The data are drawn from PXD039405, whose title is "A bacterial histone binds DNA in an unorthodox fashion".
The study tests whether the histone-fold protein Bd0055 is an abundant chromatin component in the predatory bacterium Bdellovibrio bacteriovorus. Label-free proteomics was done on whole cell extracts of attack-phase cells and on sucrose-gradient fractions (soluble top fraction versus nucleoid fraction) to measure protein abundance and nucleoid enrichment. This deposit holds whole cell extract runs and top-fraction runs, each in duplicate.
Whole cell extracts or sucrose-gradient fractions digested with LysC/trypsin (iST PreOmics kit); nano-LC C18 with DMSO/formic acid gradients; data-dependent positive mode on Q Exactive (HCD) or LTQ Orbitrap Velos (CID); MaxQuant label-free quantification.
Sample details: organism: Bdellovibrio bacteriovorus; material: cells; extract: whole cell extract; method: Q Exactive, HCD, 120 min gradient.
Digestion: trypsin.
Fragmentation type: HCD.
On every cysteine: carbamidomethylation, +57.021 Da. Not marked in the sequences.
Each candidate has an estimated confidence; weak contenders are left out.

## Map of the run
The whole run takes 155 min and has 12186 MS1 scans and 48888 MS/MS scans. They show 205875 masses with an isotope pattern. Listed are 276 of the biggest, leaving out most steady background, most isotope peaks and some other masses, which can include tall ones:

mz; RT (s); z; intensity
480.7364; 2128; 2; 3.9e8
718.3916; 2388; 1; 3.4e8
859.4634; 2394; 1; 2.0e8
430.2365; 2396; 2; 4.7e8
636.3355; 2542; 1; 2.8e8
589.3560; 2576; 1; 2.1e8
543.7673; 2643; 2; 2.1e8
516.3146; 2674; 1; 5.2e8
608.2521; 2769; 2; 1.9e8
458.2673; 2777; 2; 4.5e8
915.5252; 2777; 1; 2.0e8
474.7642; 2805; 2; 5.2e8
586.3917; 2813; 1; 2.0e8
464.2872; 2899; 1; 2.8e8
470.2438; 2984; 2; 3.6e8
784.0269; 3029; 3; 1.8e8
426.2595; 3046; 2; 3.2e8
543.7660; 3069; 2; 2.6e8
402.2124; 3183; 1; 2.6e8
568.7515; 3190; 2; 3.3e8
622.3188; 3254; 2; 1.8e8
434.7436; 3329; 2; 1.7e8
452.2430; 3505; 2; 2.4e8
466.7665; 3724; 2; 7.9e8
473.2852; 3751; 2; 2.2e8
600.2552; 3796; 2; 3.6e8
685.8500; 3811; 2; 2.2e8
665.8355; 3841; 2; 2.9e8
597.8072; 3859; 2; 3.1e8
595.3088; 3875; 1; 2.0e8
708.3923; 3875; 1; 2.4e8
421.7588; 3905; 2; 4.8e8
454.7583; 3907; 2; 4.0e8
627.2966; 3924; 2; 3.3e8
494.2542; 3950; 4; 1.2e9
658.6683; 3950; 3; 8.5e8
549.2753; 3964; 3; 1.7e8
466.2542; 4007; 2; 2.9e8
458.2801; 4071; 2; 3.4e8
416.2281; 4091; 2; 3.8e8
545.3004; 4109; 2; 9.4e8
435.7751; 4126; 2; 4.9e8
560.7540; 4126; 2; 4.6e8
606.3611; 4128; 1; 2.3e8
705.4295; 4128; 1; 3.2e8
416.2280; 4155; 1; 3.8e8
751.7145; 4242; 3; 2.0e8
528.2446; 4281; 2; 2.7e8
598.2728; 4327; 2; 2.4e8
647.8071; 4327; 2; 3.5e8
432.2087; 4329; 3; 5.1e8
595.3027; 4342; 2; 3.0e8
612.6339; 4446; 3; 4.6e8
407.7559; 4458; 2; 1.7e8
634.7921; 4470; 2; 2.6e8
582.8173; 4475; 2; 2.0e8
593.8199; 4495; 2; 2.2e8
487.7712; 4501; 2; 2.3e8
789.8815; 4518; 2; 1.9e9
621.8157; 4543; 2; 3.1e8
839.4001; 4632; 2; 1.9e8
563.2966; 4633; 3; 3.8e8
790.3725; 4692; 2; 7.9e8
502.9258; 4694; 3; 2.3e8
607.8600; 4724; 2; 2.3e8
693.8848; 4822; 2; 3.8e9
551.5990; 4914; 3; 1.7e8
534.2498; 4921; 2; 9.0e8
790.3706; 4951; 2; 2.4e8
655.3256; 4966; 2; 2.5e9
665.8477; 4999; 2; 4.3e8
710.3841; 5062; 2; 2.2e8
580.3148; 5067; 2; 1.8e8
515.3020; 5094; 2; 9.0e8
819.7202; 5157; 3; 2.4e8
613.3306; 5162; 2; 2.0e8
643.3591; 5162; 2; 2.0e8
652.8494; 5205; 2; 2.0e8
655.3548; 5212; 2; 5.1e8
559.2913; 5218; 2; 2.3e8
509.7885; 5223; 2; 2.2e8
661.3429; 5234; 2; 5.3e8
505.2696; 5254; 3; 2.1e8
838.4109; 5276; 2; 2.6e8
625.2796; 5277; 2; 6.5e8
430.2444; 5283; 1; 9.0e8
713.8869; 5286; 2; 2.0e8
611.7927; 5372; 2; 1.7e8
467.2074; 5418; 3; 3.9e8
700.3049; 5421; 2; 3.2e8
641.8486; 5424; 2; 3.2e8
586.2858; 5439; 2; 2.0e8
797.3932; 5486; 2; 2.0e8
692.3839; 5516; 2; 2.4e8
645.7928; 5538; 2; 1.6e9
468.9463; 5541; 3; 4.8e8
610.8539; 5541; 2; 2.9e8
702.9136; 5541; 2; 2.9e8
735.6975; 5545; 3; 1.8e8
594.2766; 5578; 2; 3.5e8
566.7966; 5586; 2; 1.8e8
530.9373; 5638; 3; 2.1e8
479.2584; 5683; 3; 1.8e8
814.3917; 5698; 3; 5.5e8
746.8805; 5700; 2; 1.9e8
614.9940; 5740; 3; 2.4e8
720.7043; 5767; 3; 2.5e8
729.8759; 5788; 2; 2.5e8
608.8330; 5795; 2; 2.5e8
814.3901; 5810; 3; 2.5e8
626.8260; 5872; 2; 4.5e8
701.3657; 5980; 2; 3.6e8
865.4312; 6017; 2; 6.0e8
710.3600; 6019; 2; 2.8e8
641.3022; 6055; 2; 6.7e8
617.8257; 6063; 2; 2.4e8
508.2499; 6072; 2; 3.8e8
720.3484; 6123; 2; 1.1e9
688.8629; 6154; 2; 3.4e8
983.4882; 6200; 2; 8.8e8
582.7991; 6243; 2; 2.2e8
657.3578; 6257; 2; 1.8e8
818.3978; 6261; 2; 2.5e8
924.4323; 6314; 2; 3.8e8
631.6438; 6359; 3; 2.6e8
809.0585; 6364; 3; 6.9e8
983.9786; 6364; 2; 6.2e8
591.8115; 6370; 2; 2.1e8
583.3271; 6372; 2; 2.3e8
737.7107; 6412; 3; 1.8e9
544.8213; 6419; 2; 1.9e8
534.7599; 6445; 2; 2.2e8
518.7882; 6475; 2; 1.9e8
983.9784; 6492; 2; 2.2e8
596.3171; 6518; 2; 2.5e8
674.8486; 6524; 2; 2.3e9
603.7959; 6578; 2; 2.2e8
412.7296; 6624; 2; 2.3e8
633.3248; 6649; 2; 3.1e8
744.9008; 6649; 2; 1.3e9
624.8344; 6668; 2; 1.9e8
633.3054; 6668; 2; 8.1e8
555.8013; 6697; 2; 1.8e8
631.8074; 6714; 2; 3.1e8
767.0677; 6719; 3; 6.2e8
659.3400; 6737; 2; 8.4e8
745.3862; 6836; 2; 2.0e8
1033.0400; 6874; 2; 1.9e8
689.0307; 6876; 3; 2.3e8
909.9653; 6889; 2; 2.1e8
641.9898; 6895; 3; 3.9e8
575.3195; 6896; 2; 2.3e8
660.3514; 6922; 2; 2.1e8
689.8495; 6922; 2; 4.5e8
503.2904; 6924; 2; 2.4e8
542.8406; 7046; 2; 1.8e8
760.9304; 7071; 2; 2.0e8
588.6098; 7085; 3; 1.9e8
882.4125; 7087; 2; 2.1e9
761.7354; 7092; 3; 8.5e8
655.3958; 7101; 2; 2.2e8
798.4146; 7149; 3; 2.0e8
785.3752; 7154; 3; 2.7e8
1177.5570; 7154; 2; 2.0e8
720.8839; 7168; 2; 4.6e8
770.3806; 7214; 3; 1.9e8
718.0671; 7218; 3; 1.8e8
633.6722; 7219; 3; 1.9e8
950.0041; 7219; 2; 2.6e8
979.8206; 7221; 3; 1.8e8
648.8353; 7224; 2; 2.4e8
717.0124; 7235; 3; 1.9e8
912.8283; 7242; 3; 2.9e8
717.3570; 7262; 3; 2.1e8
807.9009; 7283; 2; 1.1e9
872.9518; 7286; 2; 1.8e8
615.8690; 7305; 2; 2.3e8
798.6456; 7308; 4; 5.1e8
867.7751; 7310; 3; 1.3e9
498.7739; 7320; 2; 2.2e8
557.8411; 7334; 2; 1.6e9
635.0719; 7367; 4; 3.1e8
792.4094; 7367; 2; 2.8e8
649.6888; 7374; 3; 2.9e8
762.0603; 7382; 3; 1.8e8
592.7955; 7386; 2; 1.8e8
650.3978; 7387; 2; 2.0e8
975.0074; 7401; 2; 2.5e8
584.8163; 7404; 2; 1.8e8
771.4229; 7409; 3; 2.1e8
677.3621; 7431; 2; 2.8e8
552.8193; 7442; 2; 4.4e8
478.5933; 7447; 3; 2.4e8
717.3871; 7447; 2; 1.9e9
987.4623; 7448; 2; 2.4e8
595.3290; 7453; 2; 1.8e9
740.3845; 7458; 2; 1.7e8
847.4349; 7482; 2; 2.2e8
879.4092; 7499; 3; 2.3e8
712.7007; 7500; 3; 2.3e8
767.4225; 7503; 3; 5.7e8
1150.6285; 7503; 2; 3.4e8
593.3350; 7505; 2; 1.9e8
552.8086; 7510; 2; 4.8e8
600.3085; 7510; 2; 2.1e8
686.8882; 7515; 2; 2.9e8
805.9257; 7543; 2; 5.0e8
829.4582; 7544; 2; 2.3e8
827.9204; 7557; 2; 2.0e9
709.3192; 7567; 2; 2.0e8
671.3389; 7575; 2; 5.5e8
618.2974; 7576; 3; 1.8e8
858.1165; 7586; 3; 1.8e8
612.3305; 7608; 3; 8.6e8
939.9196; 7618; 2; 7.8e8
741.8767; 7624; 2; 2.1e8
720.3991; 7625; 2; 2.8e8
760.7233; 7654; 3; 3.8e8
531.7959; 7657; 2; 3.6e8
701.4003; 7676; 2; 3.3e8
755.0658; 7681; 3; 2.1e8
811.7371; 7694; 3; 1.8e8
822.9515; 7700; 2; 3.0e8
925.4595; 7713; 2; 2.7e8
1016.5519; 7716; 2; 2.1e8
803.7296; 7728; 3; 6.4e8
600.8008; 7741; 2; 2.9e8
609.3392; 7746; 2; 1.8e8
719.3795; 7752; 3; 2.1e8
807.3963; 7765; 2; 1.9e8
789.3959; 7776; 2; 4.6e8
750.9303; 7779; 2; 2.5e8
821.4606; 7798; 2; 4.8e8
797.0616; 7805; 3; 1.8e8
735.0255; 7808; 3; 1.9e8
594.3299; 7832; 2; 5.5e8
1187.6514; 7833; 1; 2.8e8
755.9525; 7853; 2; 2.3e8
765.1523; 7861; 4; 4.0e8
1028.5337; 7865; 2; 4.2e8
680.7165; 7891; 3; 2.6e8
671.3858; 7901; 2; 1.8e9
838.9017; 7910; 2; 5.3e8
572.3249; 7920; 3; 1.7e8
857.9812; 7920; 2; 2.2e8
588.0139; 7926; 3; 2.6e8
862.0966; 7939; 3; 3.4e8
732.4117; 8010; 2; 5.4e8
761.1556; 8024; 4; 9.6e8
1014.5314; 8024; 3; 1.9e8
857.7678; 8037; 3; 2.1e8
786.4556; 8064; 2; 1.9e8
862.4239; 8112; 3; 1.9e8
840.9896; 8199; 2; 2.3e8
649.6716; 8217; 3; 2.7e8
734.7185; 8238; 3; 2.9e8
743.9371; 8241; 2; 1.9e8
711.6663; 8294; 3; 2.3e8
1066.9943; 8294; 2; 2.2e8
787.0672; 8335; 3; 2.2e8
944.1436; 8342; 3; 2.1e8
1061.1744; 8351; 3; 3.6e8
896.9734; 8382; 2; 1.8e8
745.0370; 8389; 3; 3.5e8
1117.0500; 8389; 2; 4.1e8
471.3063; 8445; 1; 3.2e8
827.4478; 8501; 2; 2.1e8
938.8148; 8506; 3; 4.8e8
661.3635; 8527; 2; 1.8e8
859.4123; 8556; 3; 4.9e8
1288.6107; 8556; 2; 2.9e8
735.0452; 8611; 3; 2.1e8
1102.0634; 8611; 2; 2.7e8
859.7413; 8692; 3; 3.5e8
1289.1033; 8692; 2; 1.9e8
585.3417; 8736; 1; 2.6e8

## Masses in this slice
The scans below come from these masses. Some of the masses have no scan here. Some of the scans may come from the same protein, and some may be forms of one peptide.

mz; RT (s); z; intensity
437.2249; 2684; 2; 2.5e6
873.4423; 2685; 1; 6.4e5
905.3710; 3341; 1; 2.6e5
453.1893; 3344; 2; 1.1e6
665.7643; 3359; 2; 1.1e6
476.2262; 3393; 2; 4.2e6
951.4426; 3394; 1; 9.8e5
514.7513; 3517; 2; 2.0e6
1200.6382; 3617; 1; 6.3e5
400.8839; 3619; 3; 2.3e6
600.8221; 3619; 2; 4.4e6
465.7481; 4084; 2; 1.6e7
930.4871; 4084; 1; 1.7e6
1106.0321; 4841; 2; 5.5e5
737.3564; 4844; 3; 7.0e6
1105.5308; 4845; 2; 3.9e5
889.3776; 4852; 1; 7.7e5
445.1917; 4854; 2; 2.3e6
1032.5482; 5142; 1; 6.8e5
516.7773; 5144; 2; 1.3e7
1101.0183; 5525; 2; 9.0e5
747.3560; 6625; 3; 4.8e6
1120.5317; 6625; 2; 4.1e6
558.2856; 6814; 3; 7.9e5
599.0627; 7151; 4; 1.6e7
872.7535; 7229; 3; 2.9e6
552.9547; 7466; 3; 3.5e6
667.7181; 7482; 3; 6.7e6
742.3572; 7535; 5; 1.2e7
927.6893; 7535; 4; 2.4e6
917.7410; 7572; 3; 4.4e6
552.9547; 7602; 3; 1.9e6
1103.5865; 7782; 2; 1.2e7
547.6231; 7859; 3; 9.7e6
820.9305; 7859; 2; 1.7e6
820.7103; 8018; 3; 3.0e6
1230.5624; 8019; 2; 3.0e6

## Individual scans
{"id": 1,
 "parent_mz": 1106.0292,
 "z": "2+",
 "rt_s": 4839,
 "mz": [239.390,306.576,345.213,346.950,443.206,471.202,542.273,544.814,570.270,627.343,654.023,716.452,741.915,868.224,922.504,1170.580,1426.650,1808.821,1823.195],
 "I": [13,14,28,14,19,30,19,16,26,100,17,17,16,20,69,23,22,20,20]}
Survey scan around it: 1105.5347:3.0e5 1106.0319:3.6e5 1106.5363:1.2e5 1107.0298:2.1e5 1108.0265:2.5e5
Peak identities: 345.213 -> y3 +PTK, 627.343 -> y6 +PGQ, 922.504 -> y9 +PPT, 1426.650 -> y13, 471.202 -> b4, 570.270 -> b5 +V, 443.206 -> a4, 542.273 -> a5
Best match: GEFHVTLEQSCPPTPGQPTK selected as M+1 (high)
From: Aminopeptidase N (pepN, Q6MK88)

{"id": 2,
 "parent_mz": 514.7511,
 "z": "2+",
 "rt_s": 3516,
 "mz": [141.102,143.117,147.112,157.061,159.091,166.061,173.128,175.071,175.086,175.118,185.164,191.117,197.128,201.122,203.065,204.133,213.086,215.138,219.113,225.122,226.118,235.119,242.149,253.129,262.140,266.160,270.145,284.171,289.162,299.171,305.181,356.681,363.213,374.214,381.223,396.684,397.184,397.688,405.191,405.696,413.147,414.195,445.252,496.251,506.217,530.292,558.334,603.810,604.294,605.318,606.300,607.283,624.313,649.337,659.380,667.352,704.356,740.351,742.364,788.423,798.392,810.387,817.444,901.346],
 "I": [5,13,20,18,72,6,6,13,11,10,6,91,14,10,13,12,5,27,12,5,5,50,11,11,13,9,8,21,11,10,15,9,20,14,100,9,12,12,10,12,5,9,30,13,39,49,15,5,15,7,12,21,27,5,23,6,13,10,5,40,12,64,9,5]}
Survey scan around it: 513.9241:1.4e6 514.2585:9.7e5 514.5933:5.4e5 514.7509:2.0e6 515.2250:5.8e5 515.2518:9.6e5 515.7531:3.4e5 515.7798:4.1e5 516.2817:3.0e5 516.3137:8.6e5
Peak identities: 147.112 -> y1 +K, 284.171 -> y2 +H, 381.223 -> y3 +P, 496.251 -> y4 +D, 624.313 -> y5 +Q, 810.387 -> y6 +W, 405.696 -> y6(2+), 219.113 -> b2 +AF, 405.191 -> b3 +W, 266.160 -> y2-H2O, 363.213 -> y3-H2O, 606.300 -> y5-H2O, 607.283 -> y5-NH3, 397.184 -> y6-NH3(2+), 191.117 -> a2, 213.086 -> internal DP, 235.119 -> internal PH, 159.091 -> imm W, 397.688 -> y6-NH3(2+) iso1
Best match: AFWQDPHK (very high)
From: Aminopeptidase N (pepN, Q6MK88)
Probably mixed in: SDIQGLQMHPQTGK, 3+, precursor 513.92. Ions: 203.065 -> b2, 204.133 -> y2, 305.181 -> y3, 530.292 -> y5, 667.352 -> y6, 798.392 -> y7

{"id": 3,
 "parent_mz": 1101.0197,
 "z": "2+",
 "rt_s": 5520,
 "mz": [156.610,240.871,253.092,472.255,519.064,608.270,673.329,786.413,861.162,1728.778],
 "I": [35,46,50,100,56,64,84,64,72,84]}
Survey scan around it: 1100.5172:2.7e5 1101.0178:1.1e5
Peak identities: 472.255 -> y4, 673.329 -> y6 +SN, 786.413 -> y7 +I, 253.092 -> b2 +HD, 608.270 -> b6, 1728.778 -> b17
Best match: HDGQAVTTEDFAAAISNPNNK selected as M+1 (high)
From: Aminopeptidase N (pepN, Q6MK88)

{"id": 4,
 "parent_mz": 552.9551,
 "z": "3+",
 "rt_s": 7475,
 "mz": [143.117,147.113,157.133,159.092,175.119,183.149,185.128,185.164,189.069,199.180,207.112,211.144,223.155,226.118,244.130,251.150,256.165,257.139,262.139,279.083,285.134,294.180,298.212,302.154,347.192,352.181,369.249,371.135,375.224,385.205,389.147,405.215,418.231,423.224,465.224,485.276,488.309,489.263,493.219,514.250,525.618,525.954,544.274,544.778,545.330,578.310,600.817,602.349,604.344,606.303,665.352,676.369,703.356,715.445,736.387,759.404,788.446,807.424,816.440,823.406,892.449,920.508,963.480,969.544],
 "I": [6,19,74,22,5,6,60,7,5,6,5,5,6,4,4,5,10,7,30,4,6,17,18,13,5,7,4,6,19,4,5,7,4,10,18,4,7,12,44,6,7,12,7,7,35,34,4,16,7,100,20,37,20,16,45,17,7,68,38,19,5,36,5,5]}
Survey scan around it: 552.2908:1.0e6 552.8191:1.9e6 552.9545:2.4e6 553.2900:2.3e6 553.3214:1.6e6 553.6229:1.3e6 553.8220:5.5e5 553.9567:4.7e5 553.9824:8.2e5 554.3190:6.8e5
Peak identities: 147.113 -> y1 +K, 262.139 -> y2 +D, 375.224 -> y3 +L, 488.309 -> y4 +L, 545.330 -> y5 +G, 676.369 -> y6 +M, 823.406 -> y7 +M[+15.9949], 244.130 -> y2-H2O, 759.404 -> y7-CH4SO, 969.544 -> y9-CH4SO, 493.219 -> b4-H2O, 606.303 -> b5-H2O, 703.356 -> b6-H2O, 352.181 -> b6-H2O(2+), 816.440 -> b7-H2O, 963.480 -> b8-H2O, 302.154 -> internal MGL
Best match: EPFHIPLM[+15.9949]MGLLDK (very high)
From: Aminopeptidase N (pepN, Q6MK88)
Probably mixed in: ALLAALEEFK, 2+, precursor 552.82. Ions: 185.128 -> b2, 294.180 -> y2, 298.212 -> b3, 369.249 -> b4, 423.224 -> y3, 665.352 -> y5, 736.387 -> y6, 807.424 -> y7, 920.508 -> y8

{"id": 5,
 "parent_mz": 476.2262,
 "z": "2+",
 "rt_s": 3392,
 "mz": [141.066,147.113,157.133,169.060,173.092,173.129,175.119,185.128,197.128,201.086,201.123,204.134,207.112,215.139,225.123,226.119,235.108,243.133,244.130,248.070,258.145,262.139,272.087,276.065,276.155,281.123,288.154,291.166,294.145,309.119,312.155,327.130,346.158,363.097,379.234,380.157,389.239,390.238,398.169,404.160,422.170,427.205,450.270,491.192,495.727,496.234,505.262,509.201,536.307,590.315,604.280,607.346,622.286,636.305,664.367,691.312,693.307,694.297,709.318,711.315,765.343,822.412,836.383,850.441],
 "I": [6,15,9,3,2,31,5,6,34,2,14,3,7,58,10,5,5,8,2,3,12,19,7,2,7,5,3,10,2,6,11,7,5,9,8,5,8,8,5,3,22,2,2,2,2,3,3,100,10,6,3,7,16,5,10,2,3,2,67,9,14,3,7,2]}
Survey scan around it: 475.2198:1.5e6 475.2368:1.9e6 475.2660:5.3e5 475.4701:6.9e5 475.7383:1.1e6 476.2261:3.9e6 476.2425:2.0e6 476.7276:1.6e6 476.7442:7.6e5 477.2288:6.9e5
Peak identities: 147.113 -> y1 +K, 262.139 -> y2 +D, 422.170 -> y3 +C, 509.201 -> y4 +S, 622.286 -> y5 +L, 709.318 -> y6 +S, 243.133 -> b2 +EL, 244.130 -> y2-H2O, 404.160 -> y3-H2O, 491.192 -> y4-H2O, 604.280 -> y5-H2O, 691.312 -> y6-H2O, 346.158 -> y6-H2O(2+), 225.123 -> b2-H2O, 312.155 -> b3-H2O, 215.139 -> a2, 173.129 -> internal LS-CO, 201.123 -> internal LS, 248.070 -> internal SC, 276.065 -> internal CD, 288.154 -> internal SLS, 363.097 -> internal SCD
Best match: ELSLSCDK (very high)
From: Aminopeptidase N (pepN, Q6MK88)
Probably mixed in: EGTGAFIEK, 2+, precursor 476.24. Ions: 276.155 -> y2, 389.239 -> y3, 536.307 -> y4, 607.346 -> y5, 664.367 -> y6

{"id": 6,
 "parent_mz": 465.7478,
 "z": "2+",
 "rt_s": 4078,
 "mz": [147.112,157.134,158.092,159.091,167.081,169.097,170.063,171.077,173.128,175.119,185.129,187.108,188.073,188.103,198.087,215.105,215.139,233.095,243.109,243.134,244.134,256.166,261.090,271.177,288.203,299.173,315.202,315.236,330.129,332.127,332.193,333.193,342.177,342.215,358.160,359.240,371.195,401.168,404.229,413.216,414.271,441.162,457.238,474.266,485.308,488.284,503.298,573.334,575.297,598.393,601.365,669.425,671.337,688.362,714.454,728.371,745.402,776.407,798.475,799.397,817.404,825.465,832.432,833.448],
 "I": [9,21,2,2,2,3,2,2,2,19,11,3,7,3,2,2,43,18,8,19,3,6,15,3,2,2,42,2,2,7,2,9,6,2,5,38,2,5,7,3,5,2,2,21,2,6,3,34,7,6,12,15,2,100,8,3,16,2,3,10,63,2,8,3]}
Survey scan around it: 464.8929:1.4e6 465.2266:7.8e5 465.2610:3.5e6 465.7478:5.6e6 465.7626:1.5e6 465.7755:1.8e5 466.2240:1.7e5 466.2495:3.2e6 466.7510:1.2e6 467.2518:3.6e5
Peak identities: 175.119 -> y1 +R, 288.203 -> y2 +L, 359.240 -> y3 +A, 474.266 -> y4 +D, 573.334 -> y5 +V, 688.362 -> y6 +D, 817.404 -> y7 +E, 243.134 -> b2 +IE, 358.160 -> b3 +D, 158.092 -> y1-NH3, 271.177 -> y2-NH3, 342.215 -> y3-NH3, 671.337 -> y6-NH3, 799.397 -> y7-H2O, 215.139 -> a2, 157.134 -> internal AL-CO, 185.129 -> internal AL, 187.108 -> internal DV-CO, 215.105 -> internal DV, 330.129 -> internal DVD, 401.168 -> internal DVDA
Best match: IEDVDALR (very high)
From: Aminopeptidase N (pepN, Q6MK88)
Probably mixed in: MEALAVPAK, 2+, precursor 465.26. Ions: 147.112 -> y1, 261.090 -> b2, 315.202 -> y3, 332.127 -> b3, 414.271 -> y4, 485.308 -> y5, 598.393 -> y6, 669.425 -> y7, 798.475 -> y8

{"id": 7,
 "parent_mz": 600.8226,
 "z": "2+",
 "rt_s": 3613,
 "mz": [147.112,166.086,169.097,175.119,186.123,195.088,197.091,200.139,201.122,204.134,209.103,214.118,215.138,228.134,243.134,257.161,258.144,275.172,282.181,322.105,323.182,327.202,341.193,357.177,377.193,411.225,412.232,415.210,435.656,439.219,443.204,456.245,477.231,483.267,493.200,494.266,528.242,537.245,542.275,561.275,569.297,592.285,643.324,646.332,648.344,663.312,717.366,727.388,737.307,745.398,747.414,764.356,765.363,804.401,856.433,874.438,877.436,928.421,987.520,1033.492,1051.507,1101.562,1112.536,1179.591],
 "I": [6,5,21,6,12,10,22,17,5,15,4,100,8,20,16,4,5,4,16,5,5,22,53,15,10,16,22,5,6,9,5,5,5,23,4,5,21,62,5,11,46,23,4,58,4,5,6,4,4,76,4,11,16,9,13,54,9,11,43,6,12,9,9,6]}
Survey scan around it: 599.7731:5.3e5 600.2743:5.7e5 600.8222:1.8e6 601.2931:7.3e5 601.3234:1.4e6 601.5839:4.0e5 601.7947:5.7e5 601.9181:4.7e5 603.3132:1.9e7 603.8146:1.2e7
Peak identities: 147.112 -> y1 +K, 204.134 -> y2 +G, 341.193 -> y3 +H, 412.232 -> y4 +A, 483.267 -> y5 +A, 646.332 -> y6 +Y, 745.398 -> y7 +V, 874.438 -> y8 +E, 987.520 -> y9 +L, 494.266 -> y9(2+), 1101.562 -> y10 +N, 214.118 -> b2 +VN, 327.202 -> b3 +L, 456.245 -> b4 +E, 323.182 -> y3-H2O, 856.433 -> y8-H2O, 197.091 -> b2-NH3, 439.219 -> b4-NH3, 186.123 -> a2, 195.088 -> internal HG, 200.139 -> internal NL-CO, 209.103 -> internal AH, 215.138 -> internal LE-CO, 228.134 -> internal NL, 243.134 -> internal LE, 357.177 -> internal NLE, 443.204 -> internal YAAH
Best match: VNLEVYAAHGK (very high)
From: Aminopeptidase N (pepN, Q6MK88)
Probably mixed in: SSM[+15.9949]ITWSDQK, 2+, precursor 599.77. Ions: 275.172 -> y2, 322.105 -> b3, 477.231 -> y4, 663.312 -> y5, 764.356 -> y6, 877.436 -> y7

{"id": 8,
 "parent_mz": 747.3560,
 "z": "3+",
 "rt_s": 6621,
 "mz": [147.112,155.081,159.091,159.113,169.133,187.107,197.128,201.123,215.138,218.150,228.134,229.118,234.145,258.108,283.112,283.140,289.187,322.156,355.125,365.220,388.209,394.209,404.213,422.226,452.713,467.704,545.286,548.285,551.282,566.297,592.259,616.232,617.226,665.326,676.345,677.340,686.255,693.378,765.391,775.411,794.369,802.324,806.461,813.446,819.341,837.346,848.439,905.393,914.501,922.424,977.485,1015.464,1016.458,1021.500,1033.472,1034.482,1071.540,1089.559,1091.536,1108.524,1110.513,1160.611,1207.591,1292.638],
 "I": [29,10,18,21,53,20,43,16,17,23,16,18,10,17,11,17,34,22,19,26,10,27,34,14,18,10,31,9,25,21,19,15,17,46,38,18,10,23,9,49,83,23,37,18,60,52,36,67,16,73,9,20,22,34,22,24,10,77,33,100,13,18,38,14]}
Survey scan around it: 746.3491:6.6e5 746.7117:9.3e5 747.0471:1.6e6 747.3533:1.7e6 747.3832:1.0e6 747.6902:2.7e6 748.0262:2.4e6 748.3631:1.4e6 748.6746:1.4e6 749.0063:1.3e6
Peak identities: 147.112 -> y1 +K, 218.150 -> y2 +A, 289.187 -> y3 +A, 404.213 -> y4 +D, 551.282 -> y5 +F, 665.326 -> y6 +N, 794.369 -> y7 +E, 922.424 -> y8 +Q, 1021.500 -> y9 +V, 1108.524 -> y10 +S, 1207.591 -> y11 +V, 837.346 -> b7, 1033.472 -> b9 +PV, 201.123 -> y2-NH3, 905.393 -> y8-NH3, 452.713 -> y8-H2O(2+), 819.341 -> b7-H2O, 1015.464 -> b9-H2O, 322.156 -> a2, 159.113 -> internal VS-CO, 169.133 -> internal PV-CO, 187.107 -> internal VS, 197.128 -> internal PV, 228.134 -> internal VQ, 258.108 -> internal QE, 159.091 -> imm W, 1016.458 -> b9-H2O iso1, 1034.482 -> b9 iso1
Best match: WYNQSGTPVVSVQENFDAAK (very high)
From: Aminopeptidase N (pepN, Q6MK88)

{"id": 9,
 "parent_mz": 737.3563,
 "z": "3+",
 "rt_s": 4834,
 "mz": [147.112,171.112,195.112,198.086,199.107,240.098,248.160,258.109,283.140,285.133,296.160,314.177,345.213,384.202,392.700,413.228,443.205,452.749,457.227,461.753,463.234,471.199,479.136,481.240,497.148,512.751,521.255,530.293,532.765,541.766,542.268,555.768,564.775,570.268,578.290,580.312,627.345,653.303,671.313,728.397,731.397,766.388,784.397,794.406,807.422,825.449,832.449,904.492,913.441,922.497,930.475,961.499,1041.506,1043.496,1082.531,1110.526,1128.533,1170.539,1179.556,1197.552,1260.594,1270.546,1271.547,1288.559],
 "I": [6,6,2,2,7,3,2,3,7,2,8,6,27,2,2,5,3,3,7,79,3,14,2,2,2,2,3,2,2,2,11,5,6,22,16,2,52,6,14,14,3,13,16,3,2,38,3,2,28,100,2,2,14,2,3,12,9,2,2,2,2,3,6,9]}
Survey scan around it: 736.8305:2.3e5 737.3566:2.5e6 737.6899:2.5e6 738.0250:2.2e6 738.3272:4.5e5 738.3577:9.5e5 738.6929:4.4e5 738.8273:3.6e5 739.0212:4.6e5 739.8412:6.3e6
Peak identities: 147.112 -> y1 +K, 248.160 -> y2 +T, 345.213 -> y3 +P, 530.293 -> y5 +GQ, 627.345 -> y6 +P, 314.177 -> y6(2+), 728.397 -> y7 +T, 825.449 -> y8 +P, 413.228 -> y8(2+), 922.497 -> y9 +P, 461.753 -> y9(2+), 1082.531 -> y10 +C, 541.766 -> y10(2+), 471.199 -> b4, 570.268 -> b5 +V, 671.313 -> b6 +T, 784.397 -> b7 +L, 392.700 -> b7(2+), 913.441 -> b8 +E, 457.227 -> b8(2+), 1041.506 -> b9 +Q, 521.255 -> b9(2+), 1128.533 -> b10 +S, 564.775 -> b10(2+), 1288.559 -> b11 +C, 904.492 -> y9-H2O, 452.749 -> y9-H2O(2+), 532.765 -> y10-H2O(2+), 653.303 -> b6-H2O, 766.388 -> b7-H2O, 1110.526 -> b10-H2O, 555.768 -> b10-H2O(2+), 1270.546 -> b11-H2O, 1271.547 -> b11-NH3, 443.205 -> a4, 171.112 -> internal PT-CO, 195.112 -> internal PP, 199.107 -> internal PT, 240.098 -> internal EQ-H2O, 258.109 -> internal EQ, 283.140 -> internal PGQ, 285.133 -> internal FH, 296.160 -> internal PPT, 384.202 -> internal FHV, 481.240 -> internal PTPGQ, 578.290 -> internal PPTPGQ
Best match: GEFHVTLEQSCPPTPGQPTK (very high)
From: Aminopeptidase N (pepN, Q6MK88)

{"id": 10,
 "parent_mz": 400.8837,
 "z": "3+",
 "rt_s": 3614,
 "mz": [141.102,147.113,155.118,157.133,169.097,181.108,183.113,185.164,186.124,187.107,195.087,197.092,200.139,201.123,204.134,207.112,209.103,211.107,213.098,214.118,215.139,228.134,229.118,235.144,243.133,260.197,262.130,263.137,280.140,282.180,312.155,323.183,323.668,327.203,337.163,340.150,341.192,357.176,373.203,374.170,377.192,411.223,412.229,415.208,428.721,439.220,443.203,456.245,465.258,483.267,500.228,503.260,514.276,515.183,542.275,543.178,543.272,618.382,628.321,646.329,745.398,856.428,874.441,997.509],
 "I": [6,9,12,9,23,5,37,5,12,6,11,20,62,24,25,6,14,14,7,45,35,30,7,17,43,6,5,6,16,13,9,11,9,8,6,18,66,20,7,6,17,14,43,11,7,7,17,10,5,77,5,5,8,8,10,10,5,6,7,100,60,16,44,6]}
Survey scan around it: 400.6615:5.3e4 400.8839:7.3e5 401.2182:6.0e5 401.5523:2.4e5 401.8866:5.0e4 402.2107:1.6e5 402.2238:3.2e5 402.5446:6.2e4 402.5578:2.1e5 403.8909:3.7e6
Same neutral mass as scan 7, at another charge and at about the same time. Recurring here: scan 7's y1, y2, y3, y4, y5, y6, y7 and y8.
Peak identities: 147.113 -> y1 +K, 204.134 -> y2 +G, 341.192 -> y3 +H, 412.229 -> y4 +A, 483.267 -> y5 +A, 646.329 -> y6 +Y, 323.668 -> y6(2+), 745.398 -> y7 +V, 373.203 -> y7(2+), 874.441 -> y8 +E, 214.118 -> b2 +VN, 327.203 -> b3 +L, 456.245 -> b4 +E, 997.509 -> b9, 187.107 -> y2-NH3, 323.183 -> y3-H2O, 856.428 -> y8-H2O, 428.721 -> y8-H2O(2+), 197.092 -> b2-NH3, 439.220 -> b4-NH3, 186.124 -> a2, 181.108 -> internal AH-CO, 195.087 -> internal HG, 200.139 -> internal NL-CO, 201.123 -> internal EV-CO, 209.103 -> internal AH, 211.107 -> internal EV-H2O, 215.139 -> internal LE-CO, 228.134 -> internal NL, 229.118 -> internal EV, 235.144 -> internal VY-CO, 243.133 -> internal LE, 263.137 -> internal VY, 280.140 -> internal AAH, 337.163 -> internal AAHG, 357.176 -> internal NLE, 443.203 -> internal YAAH
Best match: VNLEVYAAHGK (very high)
From: Aminopeptidase N (pepN, Q6MK88)

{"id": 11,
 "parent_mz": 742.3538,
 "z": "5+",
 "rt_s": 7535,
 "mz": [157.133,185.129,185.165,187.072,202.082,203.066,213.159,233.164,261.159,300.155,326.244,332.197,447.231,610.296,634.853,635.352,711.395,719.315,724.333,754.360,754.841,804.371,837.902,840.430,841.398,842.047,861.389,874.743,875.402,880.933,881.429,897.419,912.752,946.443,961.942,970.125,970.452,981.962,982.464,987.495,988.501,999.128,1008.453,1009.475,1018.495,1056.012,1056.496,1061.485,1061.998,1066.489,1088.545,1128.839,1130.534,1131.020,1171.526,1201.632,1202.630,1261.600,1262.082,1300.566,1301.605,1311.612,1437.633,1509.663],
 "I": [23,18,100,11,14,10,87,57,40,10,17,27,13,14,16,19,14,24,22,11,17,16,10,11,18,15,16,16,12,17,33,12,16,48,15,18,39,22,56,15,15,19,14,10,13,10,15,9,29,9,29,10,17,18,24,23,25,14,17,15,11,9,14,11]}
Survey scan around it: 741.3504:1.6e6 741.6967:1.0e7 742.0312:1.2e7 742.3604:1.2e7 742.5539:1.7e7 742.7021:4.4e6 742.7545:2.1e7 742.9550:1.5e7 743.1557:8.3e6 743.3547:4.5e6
Peak identities: 447.231 -> y4, 610.296 -> y5 +Y, 724.333 -> y6 +N, 861.389 -> y7 +H, 1008.453 -> y8 +F, 1171.526 -> y9 +Y, 1300.566 -> y10 +E, 1437.633 -> y11 +H, 719.315 -> y11(2+), 754.841 -> y12(2+) +A, 804.371 -> y13(2+) +V, 897.419 -> y15(2+) +SV, 961.942 -> y16(2+) +E, 1018.495 -> y17(2+) +I, 1061.998 -> y18(2+) +S, 1130.534 -> y19(2+) +H, 1261.600 -> y21(2+) +DF, 841.398 -> y21(3+), 912.752 -> y23(3+) +DV, 946.443 -> y24(3+) +T, 970.125 -> y25(3+) +A, 999.128 -> y26(3+) +S, 213.159 -> b2 +LV, 326.244 -> b3 +L, 1301.605 -> b13, 1009.475 -> y17-H2O(2+), 185.165 -> a2, 157.133 -> internal LA-CO, 185.129 -> internal LA, 187.072 -> internal AD, 202.082 -> internal SN, 203.066 -> internal DS, 300.155 -> internal LAD, 970.452 -> y25(3+) iso1
Best match: LVLADSNSATDVDFHSIESVVAHEYFHNYTGNR (very high)
From: Aminopeptidase N (pepN, Q6MK88)

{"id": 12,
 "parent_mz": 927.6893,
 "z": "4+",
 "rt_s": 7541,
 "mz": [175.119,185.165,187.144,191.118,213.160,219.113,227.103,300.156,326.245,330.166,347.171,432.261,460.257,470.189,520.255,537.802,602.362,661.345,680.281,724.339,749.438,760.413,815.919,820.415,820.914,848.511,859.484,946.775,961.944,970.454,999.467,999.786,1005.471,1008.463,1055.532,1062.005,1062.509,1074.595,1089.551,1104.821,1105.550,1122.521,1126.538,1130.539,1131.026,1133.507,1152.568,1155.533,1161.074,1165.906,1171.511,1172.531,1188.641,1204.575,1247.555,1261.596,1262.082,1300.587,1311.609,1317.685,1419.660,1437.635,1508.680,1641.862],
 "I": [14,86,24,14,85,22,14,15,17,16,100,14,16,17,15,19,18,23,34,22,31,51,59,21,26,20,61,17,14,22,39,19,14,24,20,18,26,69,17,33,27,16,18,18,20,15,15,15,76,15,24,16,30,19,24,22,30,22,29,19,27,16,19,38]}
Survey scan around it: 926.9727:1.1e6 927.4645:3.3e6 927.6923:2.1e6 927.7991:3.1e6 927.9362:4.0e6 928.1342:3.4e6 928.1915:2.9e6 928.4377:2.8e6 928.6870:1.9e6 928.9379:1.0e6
The same neutral mass as scan 11, in a different charge state and at about the same time. The peaks in common include that scan's y8, y9, y10, y11, y16(2+), y18(2+), y19(2+) and y21(2+).
Peak identities: 175.119 -> y1 +R, 724.339 -> y6, 1008.463 -> y8 +FH, 1171.511 -> y9 +Y, 1300.587 -> y10 +E, 1437.635 -> y11 +H, 1508.680 -> y12 +A, 961.944 -> y16(2+), 1062.005 -> y18(2+) +SI, 1130.539 -> y19(2+) +H, 1261.596 -> y21(2+) +DF, 213.160 -> b2 +LV, 326.245 -> b3 +L, 1204.575 -> b23(2+), 185.165 -> a2, 300.156 -> internal LAD, 330.166 -> internal SIE, 1062.509 -> y18(2+) iso1
Best match: LVLADSNSATDVDFHSIESVVAHEYFHNYTGNR (high)
From: Aminopeptidase N (pepN, Q6MK88)

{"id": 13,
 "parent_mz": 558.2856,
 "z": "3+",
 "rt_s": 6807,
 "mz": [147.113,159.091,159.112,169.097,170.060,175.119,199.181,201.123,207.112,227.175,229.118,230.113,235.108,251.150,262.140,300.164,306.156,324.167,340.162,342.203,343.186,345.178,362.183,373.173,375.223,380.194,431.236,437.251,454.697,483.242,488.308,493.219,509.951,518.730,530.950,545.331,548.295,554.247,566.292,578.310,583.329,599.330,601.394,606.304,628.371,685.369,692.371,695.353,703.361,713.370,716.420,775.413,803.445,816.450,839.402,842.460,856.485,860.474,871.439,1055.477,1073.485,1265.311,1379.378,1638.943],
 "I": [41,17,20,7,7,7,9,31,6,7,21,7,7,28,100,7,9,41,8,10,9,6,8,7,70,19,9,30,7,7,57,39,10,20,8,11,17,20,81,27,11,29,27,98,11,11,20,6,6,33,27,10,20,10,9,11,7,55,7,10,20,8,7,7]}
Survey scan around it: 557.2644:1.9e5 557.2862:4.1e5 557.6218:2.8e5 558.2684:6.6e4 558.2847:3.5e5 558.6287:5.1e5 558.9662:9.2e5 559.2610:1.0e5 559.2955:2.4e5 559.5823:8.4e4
Relative to scan 4, this peptide measures about 15.99 Da heavier. Shared peaks include that scan's y1, y2, y3, y4 and y5. Shifted by that mass: scan 4's y6 to 692.371, y7 to 839.402.
Peak identities: 147.113 -> y1 +K, 262.140 -> y2 +D, 375.223 -> y3 +L, 488.308 -> y4 +L, 545.331 -> y5 +G, 692.371 -> y6 +M[+15.9949], 839.402 -> y7 +M[+15.9949], 628.371 -> y6-CH4SO, 493.219 -> b4-H2O, 606.304 -> b5-H2O, 703.361 -> b6-H2O, 816.450 -> b7-H2O, 342.203 -> internal LLD, 431.236 -> internal M[+15.9949]GLL
Best match: EPFHIPLM[+15.9949]M[+15.9949]GLLDK (very high)
From: Aminopeptidase N (pepN, Q6MK88)

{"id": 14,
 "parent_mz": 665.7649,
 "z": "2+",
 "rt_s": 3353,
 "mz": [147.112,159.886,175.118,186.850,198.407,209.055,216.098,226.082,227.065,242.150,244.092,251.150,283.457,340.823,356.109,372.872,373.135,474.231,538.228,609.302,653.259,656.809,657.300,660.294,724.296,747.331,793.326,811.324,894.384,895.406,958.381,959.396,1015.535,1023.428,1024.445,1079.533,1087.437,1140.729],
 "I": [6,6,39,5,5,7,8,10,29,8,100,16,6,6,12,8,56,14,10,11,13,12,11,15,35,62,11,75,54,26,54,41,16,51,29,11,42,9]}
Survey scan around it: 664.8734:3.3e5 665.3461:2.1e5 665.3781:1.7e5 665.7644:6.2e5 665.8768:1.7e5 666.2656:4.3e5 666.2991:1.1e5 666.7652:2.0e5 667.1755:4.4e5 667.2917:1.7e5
Peak identities: 175.118 -> y1 +R, 538.228 -> y4 +M[+15.9949]TD, 653.259 -> y5 +D, 724.296 -> y6 +A, 811.324 -> y7 +S, 958.381 -> y8 +F, 1087.437 -> y9 +E, 244.092 -> b2 +DQ, 373.135 -> b3 +E, 474.231 -> y4-CH4SO, 660.294 -> y6-CH4SO, 747.331 -> y7-CH4SO, 793.326 -> y7-H2O, 226.082 -> b2-H2O, 227.065 -> b2-NH3, 356.109 -> b3-NH3, 216.098 -> a2
Best match: DQEFSADM[+15.9949]TDR (very high)
From: Aminopeptidase N (pepN, Q6MK88)

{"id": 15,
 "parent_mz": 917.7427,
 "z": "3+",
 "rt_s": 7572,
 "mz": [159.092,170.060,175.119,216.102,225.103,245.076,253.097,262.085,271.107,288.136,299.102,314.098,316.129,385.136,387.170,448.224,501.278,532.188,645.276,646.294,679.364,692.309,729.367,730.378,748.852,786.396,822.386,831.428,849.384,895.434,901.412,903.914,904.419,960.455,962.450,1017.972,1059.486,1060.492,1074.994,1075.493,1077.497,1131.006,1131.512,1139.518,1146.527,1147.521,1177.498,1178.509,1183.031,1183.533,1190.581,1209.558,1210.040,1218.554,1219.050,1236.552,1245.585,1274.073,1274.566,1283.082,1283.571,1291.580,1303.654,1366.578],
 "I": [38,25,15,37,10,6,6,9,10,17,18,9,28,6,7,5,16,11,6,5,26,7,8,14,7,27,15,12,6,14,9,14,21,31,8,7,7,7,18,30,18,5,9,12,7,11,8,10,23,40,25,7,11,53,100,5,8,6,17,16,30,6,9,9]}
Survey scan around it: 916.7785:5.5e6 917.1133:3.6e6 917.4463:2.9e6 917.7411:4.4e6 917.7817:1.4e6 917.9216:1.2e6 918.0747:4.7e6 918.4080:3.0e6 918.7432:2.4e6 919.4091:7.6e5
Peak identities: 175.119 -> y1 +R, 679.364 -> y5, 895.434 -> y7 +TD, 448.224 -> y7(2+), 692.309 -> y11(2+), 748.852 -> y12(2+) +L, 822.386 -> y13(2+) +F, 903.914 -> y14(2+) +Y, 960.455 -> y15(2+) +L, 1017.972 -> y16(2+) +D, 1074.994 -> y17(2+) +N, 1139.518 -> y18(2+) +E, 1183.031 -> y19(2+) +S, 1218.554 -> y20(2+) +A, 1283.082 -> y21(2+) +E, 316.129 -> b2 +WE, 387.170 -> b3 +A, 1366.578 -> y11-NH3, 1131.006 -> y18-NH3(2+), 1209.558 -> y20-H2O(2+), 1210.040 -> y20-NH3(2+), 1274.073 -> y21-H2O(2+), 1274.566 -> y21-NH3(2+), 288.136 -> a2, 159.092 -> imm W, 904.419 -> y14(2+) iso1, 1075.493 -> y17(2+) iso1, 1131.512 -> y18-NH3(2+) iso1, 1183.533 -> y19(2+) iso1, 1219.050 -> y20(2+) iso1
Best match: WEASENDLYFLMQNDTDSFNRR (very high)
From: Aminopeptidase N (pepN, Q6MK88)
Probably mixed in: NM[+15.9949]ITGAAQMDGAILVVSSADGPMPQTR, 3+, precursor 916.44. Ions: 262.085 -> b2, 501.278 -> y4, 729.367 -> y6, 786.396 -> y7, 1059.486 -> y10, 1146.527 -> y11, 1177.498 -> b12, 1245.585 -> y12

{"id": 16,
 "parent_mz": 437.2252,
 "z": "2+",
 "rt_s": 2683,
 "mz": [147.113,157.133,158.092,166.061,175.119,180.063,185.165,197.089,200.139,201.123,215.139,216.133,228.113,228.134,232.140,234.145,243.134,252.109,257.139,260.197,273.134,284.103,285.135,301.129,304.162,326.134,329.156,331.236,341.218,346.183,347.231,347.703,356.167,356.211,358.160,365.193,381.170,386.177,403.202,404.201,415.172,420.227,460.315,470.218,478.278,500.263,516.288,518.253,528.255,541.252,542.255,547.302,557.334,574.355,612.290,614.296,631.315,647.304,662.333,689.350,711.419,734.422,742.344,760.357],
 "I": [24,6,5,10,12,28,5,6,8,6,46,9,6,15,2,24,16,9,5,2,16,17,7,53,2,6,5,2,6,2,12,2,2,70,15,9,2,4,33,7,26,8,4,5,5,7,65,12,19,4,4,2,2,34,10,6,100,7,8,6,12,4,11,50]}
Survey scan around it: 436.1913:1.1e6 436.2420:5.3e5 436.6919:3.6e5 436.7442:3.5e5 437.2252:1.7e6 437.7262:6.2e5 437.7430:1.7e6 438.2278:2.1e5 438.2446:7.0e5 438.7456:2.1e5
Peak identities: 175.119 -> y1 +R, 232.140 -> y2 +G, 346.183 -> y3 +N, 403.202 -> y4 +G, 516.288 -> y5 +L, 631.315 -> y6 +D, 760.357 -> y7 +E, 243.134 -> b2 +IE, 358.160 -> b3 +D, 158.092 -> y1-NH3, 329.156 -> y3-NH3, 386.177 -> y4-NH3, 742.344 -> y7-H2O, 215.139 -> a2
Best match: IEDLGNGR (very high)
From: Aminopeptidase N (pepN, Q6MK88)
Probably mixed in: HFNAAALK, 2+, precursor 436.24. Ions: 147.113 -> y1, 260.197 -> y2, 285.135 -> b2, 331.236 -> y3, 470.218 -> b4, 541.252 -> b5, 612.290 -> b6, 734.422 -> y7

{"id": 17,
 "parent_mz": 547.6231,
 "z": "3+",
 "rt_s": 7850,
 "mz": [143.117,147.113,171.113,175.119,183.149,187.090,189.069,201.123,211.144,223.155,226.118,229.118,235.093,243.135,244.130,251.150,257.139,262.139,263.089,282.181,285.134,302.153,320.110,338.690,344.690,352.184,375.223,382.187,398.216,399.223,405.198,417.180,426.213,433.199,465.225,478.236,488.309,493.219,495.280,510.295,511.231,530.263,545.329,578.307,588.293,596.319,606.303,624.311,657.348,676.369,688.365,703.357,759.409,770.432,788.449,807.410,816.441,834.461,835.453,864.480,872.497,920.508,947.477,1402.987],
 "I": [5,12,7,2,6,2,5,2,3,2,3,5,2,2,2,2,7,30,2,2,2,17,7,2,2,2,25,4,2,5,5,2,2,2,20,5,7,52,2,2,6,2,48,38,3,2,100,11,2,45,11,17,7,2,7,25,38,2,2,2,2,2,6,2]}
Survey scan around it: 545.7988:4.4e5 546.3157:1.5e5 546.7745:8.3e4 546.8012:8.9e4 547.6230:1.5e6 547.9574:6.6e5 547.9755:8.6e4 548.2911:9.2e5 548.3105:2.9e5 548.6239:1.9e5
Relative to scan 4, this peptide measures about 16.00 Da lighter. Recurring here: that scan's y1, y2, y3, y4, y5 and y6. Moved by the same mass: that scan's y7 to 807.410.
Peak identities: 147.113 -> y1 +K, 262.139 -> y2 +D, 375.223 -> y3 +L, 488.309 -> y4 +L, 545.329 -> y5 +G, 676.369 -> y6 +M, 338.690 -> y6(2+), 807.410 -> y7 +M, 511.231 -> b4, 624.311 -> b5 +I, 834.461 -> b7 +PL, 244.130 -> y2-H2O, 493.219 -> b4-H2O, 606.303 -> b5-H2O, 703.357 -> b6-H2O, 352.184 -> b6-H2O(2+), 816.441 -> b7-H2O, 947.477 -> b8-H2O, 596.319 -> a5, 143.117 -> internal GL-CO, 171.113 -> internal GL, 183.149 -> internal IP-CO, 189.069 -> internal MG, 201.123 -> internal LD-CO, 211.144 -> internal IP, 223.155 -> internal HI-CO, 229.118 -> internal LD, 235.093 -> internal MM-CO, 251.150 -> internal HI, 257.139 -> internal FH-CO, 263.089 -> internal MM, 285.134 -> internal FH, 302.153 -> internal MGL, 320.110 -> internal MMG, 382.187 -> internal PFH, 398.216 -> internal FHI, 399.223 -> internal GLLD
Best match: EPFHIPLMMGLLDK (very high)
From: Aminopeptidase N (pepN, Q6MK88)

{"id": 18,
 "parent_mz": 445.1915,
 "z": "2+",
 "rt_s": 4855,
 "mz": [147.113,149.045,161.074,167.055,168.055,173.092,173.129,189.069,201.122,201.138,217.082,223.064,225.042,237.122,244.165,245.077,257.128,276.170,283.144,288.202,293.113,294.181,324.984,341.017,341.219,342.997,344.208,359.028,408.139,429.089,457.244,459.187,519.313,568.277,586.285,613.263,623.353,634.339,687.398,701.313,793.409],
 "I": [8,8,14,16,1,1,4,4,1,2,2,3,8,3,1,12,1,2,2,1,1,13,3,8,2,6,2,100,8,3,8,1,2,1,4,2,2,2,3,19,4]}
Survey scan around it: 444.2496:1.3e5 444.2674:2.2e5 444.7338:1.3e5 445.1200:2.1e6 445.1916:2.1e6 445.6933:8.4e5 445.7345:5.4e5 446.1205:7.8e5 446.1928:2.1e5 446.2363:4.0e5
Peak identities: 147.113 -> y1 +K, 294.181 -> y2 +F, 457.244 -> y3 +Y, 586.285 -> y4 +E, 701.313 -> y5 +D, 189.069 -> b2 +GM, 276.170 -> y2-H2O, 568.277 -> y4-H2O, 161.074 -> a2, 408.139 -> internal DEY
Best match: GMDEYFK (very high)
From: Aminopeptidase N (pepN, Q6MK88)

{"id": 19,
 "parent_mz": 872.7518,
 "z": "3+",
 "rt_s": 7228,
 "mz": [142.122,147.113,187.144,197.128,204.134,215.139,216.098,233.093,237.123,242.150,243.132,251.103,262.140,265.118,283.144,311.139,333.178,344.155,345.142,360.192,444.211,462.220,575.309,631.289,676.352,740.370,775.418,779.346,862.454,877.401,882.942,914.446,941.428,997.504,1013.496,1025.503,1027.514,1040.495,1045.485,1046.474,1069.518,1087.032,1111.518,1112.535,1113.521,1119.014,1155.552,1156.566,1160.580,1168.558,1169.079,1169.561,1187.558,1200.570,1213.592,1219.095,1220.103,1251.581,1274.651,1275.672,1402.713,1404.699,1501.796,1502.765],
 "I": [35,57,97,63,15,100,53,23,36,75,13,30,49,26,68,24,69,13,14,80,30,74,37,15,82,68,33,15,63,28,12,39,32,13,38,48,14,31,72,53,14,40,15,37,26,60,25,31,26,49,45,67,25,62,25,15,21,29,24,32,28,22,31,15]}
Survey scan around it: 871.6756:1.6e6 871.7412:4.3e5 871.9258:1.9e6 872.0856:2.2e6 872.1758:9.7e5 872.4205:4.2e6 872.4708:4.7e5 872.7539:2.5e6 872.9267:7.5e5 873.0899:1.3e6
Peak identities: 147.113 -> y1 +K, 262.140 -> y2 +D, 333.178 -> y3 +A, 462.220 -> y4 +E, 575.309 -> y5 +I, 676.352 -> y6 +T, 775.418 -> y7 +V, 862.454 -> y8 +S, 1025.503 -> y9 +Y, 1112.535 -> y10 +S, 1213.592 -> y11 +T, 914.446 -> y16(2+), 1045.485 -> y18(2+) +FD, 1119.014 -> y19(2+) +F, 1200.570 -> y20(2+) +Y, 215.139 -> b2 +IT, 1155.552 -> b9, 444.211 -> y4-H2O, 779.346 -> y14-NH3(2+), 1013.496 -> y18-CH4SO(2+), 1087.032 -> y19-CH4SO(2+), 197.128 -> b2-H2O, 360.192 -> b3-H2O, 1168.558 -> b20-NH3(2+), 187.144 -> a2, 233.093 -> internal SY-H2O, 237.123 -> internal TY-CO, 243.132 -> internal IE, 251.103 -> internal SY, 265.118 -> internal TY, 283.144 -> internal YF-CO, 311.139 -> internal YF
Best match: ITYFFDRPDVM[+15.9949]TSYSVTIEADK selected as M+2 (very high)
From: Aminopeptidase N (pepN, Q6MK88)

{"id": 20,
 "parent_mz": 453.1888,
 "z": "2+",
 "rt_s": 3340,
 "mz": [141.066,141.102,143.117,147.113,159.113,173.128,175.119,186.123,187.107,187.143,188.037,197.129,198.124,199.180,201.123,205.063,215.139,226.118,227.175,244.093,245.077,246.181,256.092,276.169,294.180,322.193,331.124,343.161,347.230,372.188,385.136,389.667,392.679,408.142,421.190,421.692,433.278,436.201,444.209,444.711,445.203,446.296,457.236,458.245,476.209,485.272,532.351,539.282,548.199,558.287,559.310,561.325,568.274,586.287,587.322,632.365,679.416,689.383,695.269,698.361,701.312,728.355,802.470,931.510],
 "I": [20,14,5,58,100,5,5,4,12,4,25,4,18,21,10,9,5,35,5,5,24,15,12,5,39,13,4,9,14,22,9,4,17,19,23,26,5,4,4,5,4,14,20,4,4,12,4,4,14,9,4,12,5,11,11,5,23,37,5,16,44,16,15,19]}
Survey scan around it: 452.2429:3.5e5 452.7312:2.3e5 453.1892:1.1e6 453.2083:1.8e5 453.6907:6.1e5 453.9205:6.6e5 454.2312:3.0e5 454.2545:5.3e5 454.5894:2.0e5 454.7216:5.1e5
Compared with scan 18, this peptide measures about 15.99 Da heavier. Recurring here: scan 18's y1, y2, y4 and y5. Shifted by that mass: that scan's b2 to 205.063.
Peak identities: 147.113 -> y1 +K, 294.180 -> y2 +F, 586.287 -> y4 +EY, 701.312 -> y5 +D, 205.063 -> b2 +GM[+15.9949], 276.169 -> y2-H2O, 568.274 -> y4-H2O, 141.066 -> b2-CH4SO, 256.092 -> b3-CH4SO, 385.136 -> b4-CH4SO, 548.199 -> b5-CH4SO, 695.269 -> b6-CH4SO, 421.190 -> precursor-CH4SO(2+)
Best match: GM[+15.9949]DEYFK (very high)
From: Aminopeptidase N (pepN, Q6MK88)

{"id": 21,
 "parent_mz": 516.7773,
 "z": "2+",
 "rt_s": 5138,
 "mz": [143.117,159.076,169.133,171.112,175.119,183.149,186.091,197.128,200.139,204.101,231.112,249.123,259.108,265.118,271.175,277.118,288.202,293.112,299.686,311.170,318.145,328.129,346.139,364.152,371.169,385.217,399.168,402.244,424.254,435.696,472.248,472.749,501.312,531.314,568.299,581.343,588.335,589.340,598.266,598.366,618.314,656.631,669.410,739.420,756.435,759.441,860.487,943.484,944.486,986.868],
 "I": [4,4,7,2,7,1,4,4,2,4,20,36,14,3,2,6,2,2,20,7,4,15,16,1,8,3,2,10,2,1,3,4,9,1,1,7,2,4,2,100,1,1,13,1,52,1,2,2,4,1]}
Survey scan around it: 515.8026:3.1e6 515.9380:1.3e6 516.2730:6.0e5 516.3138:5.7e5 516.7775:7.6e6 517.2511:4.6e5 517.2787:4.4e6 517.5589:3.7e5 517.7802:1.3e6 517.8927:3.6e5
Peak identities: 175.119 -> y1 +R, 288.202 -> y2 +L, 402.244 -> y3 +N, 501.312 -> y4 +V, 598.366 -> y5 +P, 299.686 -> y5(2+), 669.410 -> y6 +A, 756.435 -> y7 +S, 277.118 -> b2 +EF, 364.152 -> b3 +S, 271.175 -> y2-NH3, 385.217 -> y3-NH3, 581.343 -> y5-NH3, 259.108 -> b2-H2O, 346.139 -> b3-H2O, 249.123 -> a2, 159.076 -> internal SA, 169.133 -> internal PV-CO, 197.128 -> internal PV, 311.170 -> internal PVN, 424.254 -> internal PVNL
Best match: EFSAPVNLR (very high)
From: Aminopeptidase N (pepN, Q6MK88)

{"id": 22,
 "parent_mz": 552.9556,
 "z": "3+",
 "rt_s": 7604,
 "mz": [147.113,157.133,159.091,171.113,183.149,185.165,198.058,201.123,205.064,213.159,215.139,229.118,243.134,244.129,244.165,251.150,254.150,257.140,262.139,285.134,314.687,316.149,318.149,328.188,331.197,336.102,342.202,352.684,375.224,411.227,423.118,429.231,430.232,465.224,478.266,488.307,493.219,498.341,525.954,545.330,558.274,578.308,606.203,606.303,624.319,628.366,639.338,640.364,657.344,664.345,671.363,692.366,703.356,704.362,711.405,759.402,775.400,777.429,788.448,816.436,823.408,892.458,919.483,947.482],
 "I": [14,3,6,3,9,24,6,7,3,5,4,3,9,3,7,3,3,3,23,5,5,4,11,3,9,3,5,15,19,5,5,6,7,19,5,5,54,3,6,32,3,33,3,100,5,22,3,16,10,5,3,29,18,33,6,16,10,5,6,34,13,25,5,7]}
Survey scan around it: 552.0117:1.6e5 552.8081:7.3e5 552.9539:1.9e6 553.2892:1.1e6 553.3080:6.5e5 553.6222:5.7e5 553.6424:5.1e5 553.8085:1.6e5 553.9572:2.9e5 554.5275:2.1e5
Same precursor as scan 4, but 2 min later. A modification may sit on another residue here, which would move the fragments between the two sites. Shared peaks include that scan's y1, y2, y3, y4, y5 and y7.
Peak identities: 147.113 -> y1 +K, 262.139 -> y2 +D, 375.224 -> y3 +L, 488.307 -> y4 +L, 545.330 -> y5 +G, 692.366 -> y6 +M[+15.9949], 823.408 -> y7 +M, 624.319 -> b5, 244.129 -> y2-H2O, 628.366 -> y6-CH4SO, 759.402 -> y7-CH4SO, 493.219 -> b4-H2O, 606.303 -> b5-H2O, 703.356 -> b6-H2O, 816.436 -> b7-H2O, 947.482 -> b8-H2O, 171.113 -> internal GL, 201.123 -> internal LD-CO, 205.064 -> internal M[+15.9949]G, 229.118 -> internal LD, 251.150 -> internal HI, 257.140 -> internal FH-CO, 285.134 -> internal FH, 318.149 -> internal M[+15.9949]GL, 336.102 -> internal MM[+15.9949]G
Best match: EPFHIPLMM[+15.9949]GLLDK (very high)
From: Aminopeptidase N (pepN, Q6MK88)
Probably mixed in: IEVSVELIAPIAM[+15.9949]EK, 3+, precursor 553.31. Ions: 243.134 -> b2, 342.202 -> b3, 429.231 -> b4, 657.344 -> b6, 704.362 -> y6, 775.400 -> y7

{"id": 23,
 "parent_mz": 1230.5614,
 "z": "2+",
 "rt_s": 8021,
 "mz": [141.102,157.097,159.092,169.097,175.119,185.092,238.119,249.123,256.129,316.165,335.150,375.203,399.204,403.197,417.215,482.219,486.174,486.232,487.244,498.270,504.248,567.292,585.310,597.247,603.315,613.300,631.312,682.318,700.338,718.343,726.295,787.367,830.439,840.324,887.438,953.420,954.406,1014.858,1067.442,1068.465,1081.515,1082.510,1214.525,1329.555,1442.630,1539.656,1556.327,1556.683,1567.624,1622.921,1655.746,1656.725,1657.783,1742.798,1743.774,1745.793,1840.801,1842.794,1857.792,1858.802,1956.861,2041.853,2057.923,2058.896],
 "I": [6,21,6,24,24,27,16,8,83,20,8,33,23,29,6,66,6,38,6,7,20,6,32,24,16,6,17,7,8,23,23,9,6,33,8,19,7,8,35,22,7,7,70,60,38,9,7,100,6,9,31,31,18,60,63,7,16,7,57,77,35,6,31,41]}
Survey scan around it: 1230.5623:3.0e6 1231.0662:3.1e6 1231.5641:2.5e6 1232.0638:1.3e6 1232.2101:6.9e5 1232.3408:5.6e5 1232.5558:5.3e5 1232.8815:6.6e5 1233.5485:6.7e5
Peak identities: 175.119 -> y1 +R, 335.150 -> y2 +C, 482.219 -> y3 +F, 597.247 -> y4 +D, 726.295 -> y5 +E, 840.324 -> y6 +N, 953.420 -> y7 +L, 1214.525 -> y9 +FN, 1329.555 -> y10 +D, 1442.630 -> y11 +L, 1556.683 -> y12 +N, 1655.746 -> y13 +V, 1742.798 -> y14 +S, 1857.792 -> y15 +D, 1956.861 -> y16 +V, 2057.923 -> y17 +T, 185.092 -> b2 +SP, 256.129 -> b3 +A, 403.197 -> b4 +F, 504.248 -> b5 +T, 603.315 -> b6 +V, 718.343 -> b7 +D, 1539.656 -> y12-NH3, 1840.801 -> y15-NH3, 238.119 -> b3-H2O, 486.232 -> b5-H2O, 585.310 -> b6-H2O, 700.338 -> b7-H2O, 787.367 -> b8-H2O, 157.097 -> a2, 375.203 -> a4, 141.102 -> internal PA-CO, 169.097 -> internal PA, 249.123 -> internal FT, 316.165 -> internal PAF, 417.215 -> internal PAFT, 631.312 -> internal PAFTVD, 1858.802 -> y15 iso1
Best match: SPAFTVDSVNLDFNLNEDFCR (very high)
From: Aminopeptidase N (pepN, Q6MK88)

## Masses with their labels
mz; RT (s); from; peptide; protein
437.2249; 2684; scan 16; IEDLGNGR; pepN
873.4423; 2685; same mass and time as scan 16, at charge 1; IEDLGNGR; pepN
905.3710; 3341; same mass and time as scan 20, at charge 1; GM[+15.9949]DEYFK; pepN
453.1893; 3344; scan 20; GM[+15.9949]DEYFK; pepN
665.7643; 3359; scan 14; DQEFSADM[+15.9949]TDR; pepN
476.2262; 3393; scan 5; ELSLSCDK; pepN
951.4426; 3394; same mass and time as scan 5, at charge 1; ELSLSCDK; pepN
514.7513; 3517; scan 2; AFWQDPHK; pepN
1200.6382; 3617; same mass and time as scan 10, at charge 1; VNLEVYAAHGK; pepN
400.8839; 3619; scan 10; VNLEVYAAHGK; pepN
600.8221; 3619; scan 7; VNLEVYAAHGK; pepN
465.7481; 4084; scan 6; IEDVDALR; pepN
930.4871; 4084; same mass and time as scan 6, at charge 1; IEDVDALR; pepN
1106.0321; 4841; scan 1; GEFHVTLEQSCPPTPGQPTK selected as M+1; pepN
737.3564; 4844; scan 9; GEFHVTLEQSCPPTPGQPTK; pepN
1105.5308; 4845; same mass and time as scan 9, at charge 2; GEFHVTLEQSCPPTPGQPTK; pepN
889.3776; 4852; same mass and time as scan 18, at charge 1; GMDEYFK; pepN
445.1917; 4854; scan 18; GMDEYFK; pepN
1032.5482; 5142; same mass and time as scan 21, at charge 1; EFSAPVNLR; pepN
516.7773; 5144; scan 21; EFSAPVNLR; pepN
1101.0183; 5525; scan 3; HDGQAVTTEDFAAAISNPNNK selected as M+1; pepN
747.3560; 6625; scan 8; WYNQSGTPVVSVQENFDAAK; pepN
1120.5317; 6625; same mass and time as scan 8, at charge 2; WYNQSGTPVVSVQENFDAAK; pepN
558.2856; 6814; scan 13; EPFHIPLM[+15.9949]M[+15.9949]GLLDK; pepN
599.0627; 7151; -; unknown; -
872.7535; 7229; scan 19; ITYFFDRPDVM[+15.9949]TSYSVTIEADK selected as M+2; pepN
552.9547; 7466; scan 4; EPFHIPLM[+15.9949]MGLLDK; pepN
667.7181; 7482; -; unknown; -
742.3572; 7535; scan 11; LVLADSNSATDVDFHSIESVVAHEYFHNYTGNR; pepN
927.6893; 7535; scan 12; LVLADSNSATDVDFHSIESVVAHEYFHNYTGNR; pepN
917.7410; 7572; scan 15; WEASENDLYFLMQNDTDSFNRR; pepN
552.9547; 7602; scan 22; EPFHIPLMM[+15.9949]GLLDK; pepN
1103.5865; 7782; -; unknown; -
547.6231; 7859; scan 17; EPFHIPLMMGLLDK; pepN
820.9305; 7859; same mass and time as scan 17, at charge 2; EPFHIPLMMGLLDK; pepN
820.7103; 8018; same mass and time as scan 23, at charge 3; SPAFTVDSVNLDFNLNEDFCR; pepN
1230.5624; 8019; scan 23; SPAFTVDSVNLDFNLNEDFCR; pepN

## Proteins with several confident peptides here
- Scans 1, 2, 3, 4, 5, 6, 7, 8, 9, 10, 11, 12, 13, 14, 15, 16, 17, 18, 19, 20, 21, 22 and 23: 16 peptides of Aminopeptidase N (pepN, Q6MK88). These scans cover residues 13-33, 126-147, 162-169, 172-179, 207-217, 273-305, 325-335, 340-347, 401-407, 409-429, 437-490, 494-501 and 537-567 of its 873 residues.